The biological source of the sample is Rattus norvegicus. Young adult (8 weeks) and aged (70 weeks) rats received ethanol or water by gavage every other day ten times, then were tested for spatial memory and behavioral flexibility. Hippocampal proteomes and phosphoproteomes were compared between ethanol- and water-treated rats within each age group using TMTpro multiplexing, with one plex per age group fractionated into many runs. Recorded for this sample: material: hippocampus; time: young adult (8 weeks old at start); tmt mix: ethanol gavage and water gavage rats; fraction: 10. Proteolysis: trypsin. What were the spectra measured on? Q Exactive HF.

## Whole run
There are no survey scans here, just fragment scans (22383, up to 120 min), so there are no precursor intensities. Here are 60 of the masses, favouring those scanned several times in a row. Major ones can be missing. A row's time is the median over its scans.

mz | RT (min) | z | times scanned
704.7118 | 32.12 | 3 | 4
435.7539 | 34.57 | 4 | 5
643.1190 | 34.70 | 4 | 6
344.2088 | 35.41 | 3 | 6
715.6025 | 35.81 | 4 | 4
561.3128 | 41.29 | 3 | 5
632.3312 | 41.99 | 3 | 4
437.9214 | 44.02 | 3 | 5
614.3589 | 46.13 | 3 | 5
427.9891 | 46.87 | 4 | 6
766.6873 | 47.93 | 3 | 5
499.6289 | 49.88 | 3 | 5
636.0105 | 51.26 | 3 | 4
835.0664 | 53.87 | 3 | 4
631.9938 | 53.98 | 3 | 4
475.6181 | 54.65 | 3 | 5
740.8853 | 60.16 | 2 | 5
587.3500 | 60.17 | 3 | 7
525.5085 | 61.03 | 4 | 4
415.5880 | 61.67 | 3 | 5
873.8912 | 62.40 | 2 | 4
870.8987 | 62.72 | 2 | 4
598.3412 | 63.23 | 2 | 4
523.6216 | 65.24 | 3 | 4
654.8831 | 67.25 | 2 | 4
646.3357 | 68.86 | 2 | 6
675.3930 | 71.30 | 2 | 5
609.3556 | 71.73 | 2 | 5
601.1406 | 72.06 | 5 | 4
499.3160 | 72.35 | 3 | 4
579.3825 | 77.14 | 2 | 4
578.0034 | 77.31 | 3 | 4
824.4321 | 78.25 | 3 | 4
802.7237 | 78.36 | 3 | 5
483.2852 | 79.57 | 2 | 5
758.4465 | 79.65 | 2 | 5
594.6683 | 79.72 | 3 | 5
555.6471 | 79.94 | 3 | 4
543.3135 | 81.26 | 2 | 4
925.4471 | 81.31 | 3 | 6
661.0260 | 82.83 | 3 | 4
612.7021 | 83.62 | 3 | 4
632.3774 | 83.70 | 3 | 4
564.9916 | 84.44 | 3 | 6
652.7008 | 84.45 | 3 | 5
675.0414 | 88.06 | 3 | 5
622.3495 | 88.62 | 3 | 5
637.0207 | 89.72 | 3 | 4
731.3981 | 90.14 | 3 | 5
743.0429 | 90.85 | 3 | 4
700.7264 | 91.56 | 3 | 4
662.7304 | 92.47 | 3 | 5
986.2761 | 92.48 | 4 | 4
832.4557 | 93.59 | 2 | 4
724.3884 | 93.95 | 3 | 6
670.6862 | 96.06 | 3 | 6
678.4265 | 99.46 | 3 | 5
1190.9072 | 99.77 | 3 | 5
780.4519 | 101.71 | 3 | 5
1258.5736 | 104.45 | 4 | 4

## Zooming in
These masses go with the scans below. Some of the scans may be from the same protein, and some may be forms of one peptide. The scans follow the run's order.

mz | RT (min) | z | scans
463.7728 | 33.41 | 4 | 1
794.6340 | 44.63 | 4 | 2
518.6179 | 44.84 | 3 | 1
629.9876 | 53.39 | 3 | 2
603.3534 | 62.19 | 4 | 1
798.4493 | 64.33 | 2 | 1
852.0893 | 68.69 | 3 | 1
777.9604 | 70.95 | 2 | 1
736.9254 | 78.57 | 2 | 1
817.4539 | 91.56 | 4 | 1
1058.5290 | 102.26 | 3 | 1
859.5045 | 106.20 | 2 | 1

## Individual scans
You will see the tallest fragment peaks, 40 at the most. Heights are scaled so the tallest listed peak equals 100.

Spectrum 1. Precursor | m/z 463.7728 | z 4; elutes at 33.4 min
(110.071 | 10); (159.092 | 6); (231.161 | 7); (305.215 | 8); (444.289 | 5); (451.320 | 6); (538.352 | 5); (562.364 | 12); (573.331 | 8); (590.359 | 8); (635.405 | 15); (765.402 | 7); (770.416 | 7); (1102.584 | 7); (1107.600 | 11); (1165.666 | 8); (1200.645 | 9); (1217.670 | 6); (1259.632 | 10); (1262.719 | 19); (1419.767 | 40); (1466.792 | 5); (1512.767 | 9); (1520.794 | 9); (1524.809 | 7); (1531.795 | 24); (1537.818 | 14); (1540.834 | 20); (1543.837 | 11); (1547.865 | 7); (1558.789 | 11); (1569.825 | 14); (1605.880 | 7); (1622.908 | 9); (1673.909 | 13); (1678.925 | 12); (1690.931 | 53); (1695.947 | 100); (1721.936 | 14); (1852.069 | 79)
Top candidate: (tmtpro)-REPSTWRPSK(tmtpro)
ID confidence: secure
Ion assignments: 451.320 -> y1 | 538.352 -> y2 | 635.405 -> y3 | 1165.666 -> y7 | 1262.719 -> y8 | 231.161 -> b1++ | 590.359 -> b2 | 1217.670 -> b7 | 573.331 -> b2-NH3 | 1200.645 -> b7-NH3 | 562.364 -> a2 | 1852.069 -> prec | 159.092 -> imm W | 305.215 -> intact tag

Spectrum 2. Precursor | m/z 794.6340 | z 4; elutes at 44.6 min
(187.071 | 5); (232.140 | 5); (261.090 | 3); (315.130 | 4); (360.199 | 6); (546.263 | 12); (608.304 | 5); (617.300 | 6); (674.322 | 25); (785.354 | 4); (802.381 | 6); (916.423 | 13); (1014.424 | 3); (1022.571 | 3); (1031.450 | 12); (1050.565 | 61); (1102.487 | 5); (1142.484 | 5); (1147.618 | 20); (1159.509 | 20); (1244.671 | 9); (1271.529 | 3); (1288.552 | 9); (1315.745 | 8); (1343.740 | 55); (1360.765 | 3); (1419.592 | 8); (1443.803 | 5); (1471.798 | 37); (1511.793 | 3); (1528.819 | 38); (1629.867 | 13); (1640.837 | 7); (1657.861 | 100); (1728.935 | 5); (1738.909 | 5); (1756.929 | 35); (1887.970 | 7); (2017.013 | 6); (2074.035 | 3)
Top candidate: (tmtpro)-RPQYSNPPVQGEVMEGADNQGAGEQGR
ID confidence: secure
Ion assignments: 232.140 -> y2 | 360.199 -> y3 | 546.263 -> y5 | 617.300 -> y6 | 674.322 -> y7 | 802.381 -> y8 | 916.423 -> y9 | 1031.450 -> y10 | 1102.487 -> y11 | 1159.509 -> y12 | 1288.552 -> y13 | 1419.592 -> y14 | 1050.565 -> b6 | 1147.618 -> b7 | 1244.671 -> b8 | 1343.740 -> b9 | 1471.798 -> b10 | 1528.819 -> b11 | 1657.861 -> b12 | 1756.929 -> b13 | 1887.970 -> b14 | 2017.013 -> b15 | 2074.035 -> b16 | 785.354 -> y8-NH3 | 1014.424 -> y10-NH3 | 1142.484 -> y12-NH3 | 1271.529 -> y13-NH3 | 1511.793 -> b11-NH3 | 1640.837 -> b12-NH3 | 1738.909 -> b13-H2O | 1022.571 -> a6 | 1315.745 -> a9 | 1443.803 -> a10 | 1629.867 -> a12 | 1728.935 -> a13 | 187.071 -> int(GE) | 261.090 -> int(ME) | 315.130 -> int(QGE) | 608.304 -> int(PPVQGE)

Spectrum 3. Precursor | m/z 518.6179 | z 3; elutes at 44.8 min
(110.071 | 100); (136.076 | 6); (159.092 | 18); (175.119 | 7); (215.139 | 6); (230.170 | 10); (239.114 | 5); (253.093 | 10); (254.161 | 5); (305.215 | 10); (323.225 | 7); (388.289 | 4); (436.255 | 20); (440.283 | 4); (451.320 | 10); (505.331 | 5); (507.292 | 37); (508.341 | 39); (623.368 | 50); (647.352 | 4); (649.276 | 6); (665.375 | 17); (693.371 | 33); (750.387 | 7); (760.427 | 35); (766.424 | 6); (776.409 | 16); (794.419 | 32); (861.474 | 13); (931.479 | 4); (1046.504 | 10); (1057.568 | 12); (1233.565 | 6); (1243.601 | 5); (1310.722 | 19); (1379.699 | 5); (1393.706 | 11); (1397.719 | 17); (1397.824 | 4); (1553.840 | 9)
Top candidate: (tmtpro)-MAWTHDGK(tmtpro)
ID confidence: secure
Ion assignments: 451.320 -> y1 | 508.341 -> y2 | 623.368 -> y3 | 760.427 -> y4 | 861.474 -> y5 | 436.255 -> b1 | 507.292 -> b2 | 693.371 -> b3 | 794.419 -> b4 | 931.479 -> b5 | 1046.504 -> b6 | 776.409 -> b4-H2O | 665.375 -> a3 | 766.424 -> a4 | 1553.840 -> prec | 239.114 -> int(TH) | 253.093 -> int(HD) | 110.071 -> imm H | 159.092 -> imm W | 305.215 -> intact tag

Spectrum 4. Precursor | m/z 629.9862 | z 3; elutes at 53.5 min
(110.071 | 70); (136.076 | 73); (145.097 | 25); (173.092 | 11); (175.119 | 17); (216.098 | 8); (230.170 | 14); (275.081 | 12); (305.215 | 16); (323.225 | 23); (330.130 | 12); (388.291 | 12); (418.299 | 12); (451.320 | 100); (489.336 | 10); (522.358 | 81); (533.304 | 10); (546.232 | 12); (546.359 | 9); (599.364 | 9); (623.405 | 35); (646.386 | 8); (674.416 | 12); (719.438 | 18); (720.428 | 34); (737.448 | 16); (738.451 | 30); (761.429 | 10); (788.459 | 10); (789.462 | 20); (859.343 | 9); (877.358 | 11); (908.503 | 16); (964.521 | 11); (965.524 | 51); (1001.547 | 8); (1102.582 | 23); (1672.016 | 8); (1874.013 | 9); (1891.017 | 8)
Top candidate: TAC(cam)NVEEAYINTAK(tmtpro)
ID confidence: probable
Ion assignments: 451.320 -> y1 | 522.358 -> y2 | 623.405 -> y3 | 737.448 -> y4 | 173.092 -> b2 | 546.232 -> b5 | 719.438 -> y4-H2O | 720.428 -> y4-NH3 | 145.097 -> a2 | 216.098 -> int(NT) | 275.081 -> int(C(cam)N) | 330.130 -> int(EEA) | 136.076 -> imm Y | 305.215 -> intact tag

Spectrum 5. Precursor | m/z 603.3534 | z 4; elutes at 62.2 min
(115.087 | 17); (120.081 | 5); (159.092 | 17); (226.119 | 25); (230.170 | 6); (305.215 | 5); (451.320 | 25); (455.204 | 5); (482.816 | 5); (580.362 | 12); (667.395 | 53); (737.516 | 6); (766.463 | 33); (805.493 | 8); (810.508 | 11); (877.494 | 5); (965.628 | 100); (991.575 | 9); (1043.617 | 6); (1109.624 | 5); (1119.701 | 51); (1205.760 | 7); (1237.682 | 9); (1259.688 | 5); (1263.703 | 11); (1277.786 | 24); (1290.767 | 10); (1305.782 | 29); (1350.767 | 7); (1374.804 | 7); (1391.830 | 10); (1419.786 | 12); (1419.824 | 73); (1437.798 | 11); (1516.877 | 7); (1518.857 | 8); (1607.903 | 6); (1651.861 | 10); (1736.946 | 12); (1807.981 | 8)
Top candidate: (tmtpro)-K(tmtpro)LDPGWNPQVSEK(tmtpro)
ID confidence: secure
Ion assignments: 451.320 -> y1 | 580.362 -> y2 | 667.395 -> y3 | 766.463 -> y4 | 991.575 -> y6 | 737.516 -> b1 | 965.628 -> b3 | 1119.701 -> b5 | 1305.782 -> b6 | 1419.824 -> b7 | 1516.877 -> b8 | 877.494 -> y5-NH3 | 1277.786 -> a6 | 1391.830 -> a7 | 226.119 -> int(PQ) | 455.204 -> int(PGWN) | 159.092 -> imm W | 305.215 -> intact tag

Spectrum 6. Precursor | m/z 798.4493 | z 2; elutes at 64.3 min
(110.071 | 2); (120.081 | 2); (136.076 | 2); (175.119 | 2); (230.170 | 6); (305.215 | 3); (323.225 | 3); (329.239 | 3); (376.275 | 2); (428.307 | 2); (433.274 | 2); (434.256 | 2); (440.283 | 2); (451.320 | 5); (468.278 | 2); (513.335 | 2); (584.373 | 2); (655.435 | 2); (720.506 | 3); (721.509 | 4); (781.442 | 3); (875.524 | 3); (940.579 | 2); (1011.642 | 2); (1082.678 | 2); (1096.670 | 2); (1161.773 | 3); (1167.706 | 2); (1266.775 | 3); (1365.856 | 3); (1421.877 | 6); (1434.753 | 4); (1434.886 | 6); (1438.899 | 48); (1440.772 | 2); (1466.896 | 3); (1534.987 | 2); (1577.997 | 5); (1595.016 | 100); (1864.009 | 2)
Top candidate: (tmtpro)-YLASGSFDK(tmtpro)
ID confidence: probable
Ion assignments: 451.320 -> y1 | 468.278 -> b1 | 440.283 -> a1 | 120.081 -> imm F | 136.076 -> imm Y | 305.215 -> intact tag

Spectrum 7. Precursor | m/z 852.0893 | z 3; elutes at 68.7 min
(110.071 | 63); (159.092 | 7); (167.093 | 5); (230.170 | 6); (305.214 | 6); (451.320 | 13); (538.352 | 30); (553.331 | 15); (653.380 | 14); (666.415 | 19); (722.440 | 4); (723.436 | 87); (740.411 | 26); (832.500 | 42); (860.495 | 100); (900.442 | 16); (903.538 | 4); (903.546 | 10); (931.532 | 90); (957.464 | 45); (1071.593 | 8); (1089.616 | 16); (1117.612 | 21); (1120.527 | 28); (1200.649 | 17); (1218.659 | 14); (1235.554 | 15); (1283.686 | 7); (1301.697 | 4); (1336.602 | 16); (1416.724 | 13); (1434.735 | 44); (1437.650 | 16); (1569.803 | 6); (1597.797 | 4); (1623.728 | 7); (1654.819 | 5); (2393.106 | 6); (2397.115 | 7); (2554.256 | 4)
Top candidate: (tmtpro)-FTIGHAWTTDYGC(cam)SDSK(tmtpro)
ID confidence: secure
Ion assignments: 451.320 -> y1 | 538.352 -> y2 | 653.380 -> y3 | 740.411 -> y4 | 900.442 -> y5 | 957.464 -> y6 | 1120.527 -> y7 | 1235.554 -> y8 | 1336.602 -> y9 | 1437.650 -> y10 | 1623.728 -> y11 | 553.331 -> b2 | 666.415 -> b3 | 723.436 -> b4 | 860.495 -> b5 | 931.532 -> b6 | 1117.612 -> b7 | 1218.659 -> b8 | 1434.735 -> b10 | 1597.797 -> b11 | 1654.819 -> b12 | 1200.649 -> b8-H2O | 1301.697 -> b9-H2O | 1416.724 -> b10-H2O | 832.500 -> a5 | 903.538 -> a6 | 1089.616 -> a7 | 1569.803 -> a11 | 2554.256 -> prec | 110.071 -> imm H | 159.092 -> imm W | 305.214 -> intact tag

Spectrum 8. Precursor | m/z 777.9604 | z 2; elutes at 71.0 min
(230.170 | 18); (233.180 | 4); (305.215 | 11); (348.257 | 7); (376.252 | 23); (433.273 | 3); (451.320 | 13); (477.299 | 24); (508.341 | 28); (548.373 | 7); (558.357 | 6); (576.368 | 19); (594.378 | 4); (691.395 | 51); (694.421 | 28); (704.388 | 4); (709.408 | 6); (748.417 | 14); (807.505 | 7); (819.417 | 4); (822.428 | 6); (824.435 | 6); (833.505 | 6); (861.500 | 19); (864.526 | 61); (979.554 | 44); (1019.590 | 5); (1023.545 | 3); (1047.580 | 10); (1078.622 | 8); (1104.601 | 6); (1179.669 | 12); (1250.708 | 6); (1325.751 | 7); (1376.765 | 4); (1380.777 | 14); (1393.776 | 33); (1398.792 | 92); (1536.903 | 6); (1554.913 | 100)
Top candidate: (tmtpro)-ATVN(deam)GLWGK(tmtpro)
ID confidence: secure
Ion assignments: 451.320 -> y1 | 508.341 -> y2 | 694.421 -> y3 | 807.505 -> y4 | 864.526 -> y5 | 979.554 -> y6 | 1078.622 -> y7 | 1179.669 -> y8 | 376.252 -> b1 | 477.299 -> b2 | 576.368 -> b3 | 691.395 -> b4 | 748.417 -> b5 | 861.500 -> b6 | 1047.580 -> b7 | 1104.601 -> b8 | 558.357 -> b3-H2O | 348.257 -> a1 | 548.373 -> a3 | 833.505 -> a6 | 1019.590 -> a7 | 1554.913 -> prec | 305.215 -> intact tag

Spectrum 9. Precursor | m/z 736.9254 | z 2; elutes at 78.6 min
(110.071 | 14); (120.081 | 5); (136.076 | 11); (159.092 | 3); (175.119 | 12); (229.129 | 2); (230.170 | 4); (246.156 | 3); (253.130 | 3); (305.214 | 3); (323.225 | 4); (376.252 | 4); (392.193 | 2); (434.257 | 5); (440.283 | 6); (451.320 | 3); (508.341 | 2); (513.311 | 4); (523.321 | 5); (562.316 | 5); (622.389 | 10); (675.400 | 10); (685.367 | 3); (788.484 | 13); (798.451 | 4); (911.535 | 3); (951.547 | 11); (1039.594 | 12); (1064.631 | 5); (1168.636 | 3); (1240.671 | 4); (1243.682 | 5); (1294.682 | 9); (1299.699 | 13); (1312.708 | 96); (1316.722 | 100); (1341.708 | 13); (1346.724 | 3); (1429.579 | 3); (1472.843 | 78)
Top candidate: (tmtpro)-EQLLYLYAR
ID confidence: secure
Ion assignments: 175.119 -> y1 | 246.156 -> y2 | 685.367 -> y5 | 798.451 -> y6 | 911.535 -> y7 | 1039.594 -> y8 | 434.257 -> b1 | 562.316 -> b2 | 675.400 -> b3 | 788.484 -> b4 | 951.547 -> b5 | 1064.631 -> b6 | 229.129 -> y2-NH3 | 392.193 -> y3-NH3 | 1472.843 -> prec | 136.076 -> imm Y | 305.214 -> intact tag

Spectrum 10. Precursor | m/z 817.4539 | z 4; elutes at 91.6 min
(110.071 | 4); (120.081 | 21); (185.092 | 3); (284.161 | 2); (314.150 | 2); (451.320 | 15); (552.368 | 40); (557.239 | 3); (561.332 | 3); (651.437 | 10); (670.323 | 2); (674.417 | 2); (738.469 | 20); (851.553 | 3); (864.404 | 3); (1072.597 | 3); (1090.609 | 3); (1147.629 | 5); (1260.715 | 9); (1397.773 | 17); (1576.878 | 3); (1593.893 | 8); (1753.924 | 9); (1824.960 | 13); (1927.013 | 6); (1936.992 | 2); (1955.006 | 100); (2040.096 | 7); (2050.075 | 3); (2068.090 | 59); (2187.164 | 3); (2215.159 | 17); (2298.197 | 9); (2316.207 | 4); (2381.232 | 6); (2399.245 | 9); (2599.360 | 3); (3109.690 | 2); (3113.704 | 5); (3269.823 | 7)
Top candidate: (tmtpro)-QQLDSTIGIHPVC(cam)AEIFTTLSVTK(tmtpro)
ID confidence: secure
Ion assignments: 451.320 -> y1 | 552.368 -> y2 | 651.437 -> y3 | 738.469 -> y4 | 851.553 -> y5 | 561.332 -> b2 | 674.417 -> b3 | 1090.609 -> b7 | 1147.629 -> b8 | 1260.715 -> b9 | 1397.773 -> b10 | 1593.893 -> b12 | 1753.924 -> b13 | 1824.960 -> b14 | 1072.597 -> b7-H2O | 1576.878 -> b12-NH3 | 1936.992 -> b15-NH3 | 2050.075 -> b16-NH3 | 2298.197 -> b18-NH3 | 2399.245 -> b19-NH3 | 2599.360 -> b21-NH3 | 557.239 -> int(PVC(cam)AE) | 670.323 -> int(PVC(cam)AEI) | 110.071 -> imm H | 120.081 -> imm F

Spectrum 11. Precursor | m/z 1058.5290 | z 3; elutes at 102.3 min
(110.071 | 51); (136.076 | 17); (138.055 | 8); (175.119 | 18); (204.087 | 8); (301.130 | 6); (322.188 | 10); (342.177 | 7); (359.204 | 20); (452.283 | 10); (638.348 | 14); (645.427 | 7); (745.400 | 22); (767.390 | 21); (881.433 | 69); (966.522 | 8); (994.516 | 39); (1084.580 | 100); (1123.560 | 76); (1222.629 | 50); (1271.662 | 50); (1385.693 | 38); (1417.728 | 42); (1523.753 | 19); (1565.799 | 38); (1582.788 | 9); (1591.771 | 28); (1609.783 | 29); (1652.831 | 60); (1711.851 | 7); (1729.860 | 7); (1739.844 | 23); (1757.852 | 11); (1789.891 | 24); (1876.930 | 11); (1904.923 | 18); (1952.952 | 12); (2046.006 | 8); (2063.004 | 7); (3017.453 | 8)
Top candidate: (tmtpro)-FGEENIEVYHSFFWPLEWTVPSR
ID confidence: secure
Ion assignments: 175.119 -> y1 | 359.204 -> y3 | 745.400 -> y6 | 1084.580 -> y9 | 1417.728 -> y11 | 452.283 -> b1 | 638.348 -> b3 | 767.390 -> b4 | 881.433 -> b5 | 994.516 -> b6 | 1123.560 -> b7 | 1222.629 -> b8 | 1385.693 -> b9 | 1609.783 -> b11 | 342.177 -> y3-NH3 | 1591.771 -> b11-H2O | 966.522 -> a6 | 301.130 -> int(YH) | 110.071 -> imm H | 136.076 -> imm Y

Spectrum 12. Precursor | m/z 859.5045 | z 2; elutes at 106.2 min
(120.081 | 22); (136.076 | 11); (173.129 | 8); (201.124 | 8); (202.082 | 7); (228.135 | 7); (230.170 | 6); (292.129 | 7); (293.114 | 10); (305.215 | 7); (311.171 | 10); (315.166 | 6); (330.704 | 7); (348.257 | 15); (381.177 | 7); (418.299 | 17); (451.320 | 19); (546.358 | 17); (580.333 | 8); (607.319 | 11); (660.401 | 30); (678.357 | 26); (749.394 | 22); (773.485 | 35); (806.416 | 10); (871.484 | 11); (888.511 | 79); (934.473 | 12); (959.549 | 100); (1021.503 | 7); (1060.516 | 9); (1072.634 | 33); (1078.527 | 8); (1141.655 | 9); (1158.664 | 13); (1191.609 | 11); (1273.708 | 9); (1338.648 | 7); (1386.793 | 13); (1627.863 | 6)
Top candidate: (tmtpro)-LQNLDALSNLTVL
ID confidence: secure
Ion assignments: 418.299 -> b1 | 546.358 -> b2 | 660.401 -> b3 | 773.485 -> b4 | 888.511 -> b5 | 959.549 -> b6 | 1072.634 -> b7 | 1273.708 -> b9 | 1386.793 -> b10 | 871.484 -> b5-NH3 | 1141.655 -> b8-H2O | 173.129 -> int(LS-CO) | 201.124 -> int(LS) | 202.082 -> int(SN) | 228.135 -> int(NL) | 315.166 -> int(LSN) | 305.215 -> intact tag

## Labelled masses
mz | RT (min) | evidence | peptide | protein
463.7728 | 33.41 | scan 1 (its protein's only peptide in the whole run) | (tmtpro)-REPSTWRPSK(tmtpro) | Fmn2 (rests on one peptide)
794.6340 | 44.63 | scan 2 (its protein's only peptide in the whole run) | (tmtpro)-RPQYSNPPVQGEVMEGADNQGAGEQGR | Ybx1 (rests on one peptide)
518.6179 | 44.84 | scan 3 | (tmtpro)-MAWTHDGK(tmtpro) | Prep
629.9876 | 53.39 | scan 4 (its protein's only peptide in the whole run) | TAC(cam)NVEEAYINTAK(tmtpro) | Rab2b (rests on one peptide)
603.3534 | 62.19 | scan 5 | (tmtpro)-K(tmtpro)LDPGWNPQVSEK(tmtpro) | Acbd6
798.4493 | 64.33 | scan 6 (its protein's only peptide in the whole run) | (tmtpro)-YLASGSFDK(tmtpro) | Tbl1xr1 (rests on one peptide)
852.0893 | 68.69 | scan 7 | (tmtpro)-FTIGHAWTTDYGC(cam)SDSK(tmtpro) | Prep
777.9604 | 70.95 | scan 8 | (tmtpro)-ATVN(deam)GLWGK(tmtpro) | Hbb-b1
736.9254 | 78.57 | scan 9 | (tmtpro)-EQLLYLYAR | Acbd6
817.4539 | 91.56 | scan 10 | (tmtpro)-QQLDSTIGIHPVC(cam)AEIFTTLSVTK(tmtpro) | Txnrd1
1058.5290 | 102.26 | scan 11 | (tmtpro)-FGEENIEVYHSFFWPLEWTVPSR | Txnrd1
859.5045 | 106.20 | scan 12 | (tmtpro)-LQNLDALSNLTVL | Ppp1r7

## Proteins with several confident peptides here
- Scans 3 and 7: 2 peptides of Prolyl endopeptidase (Prep, O70196). These scans cover residues 176-183 and 589-605 of its 710 residues.
- Scans 5 and 9: 2 peptides of Acyl-CoA-binding domain-containing protein 6 (Acbd6, Q5RJK8). These scans cover residues 63-71 and 120-132 of its 282 residues.
- Scans 10 and 11: 2 peptides of Thioredoxin reductase 1, cytoplasmic (Txnrd1, O89049). These scans cover residues 394-416 and 463-486 of its 499 residues.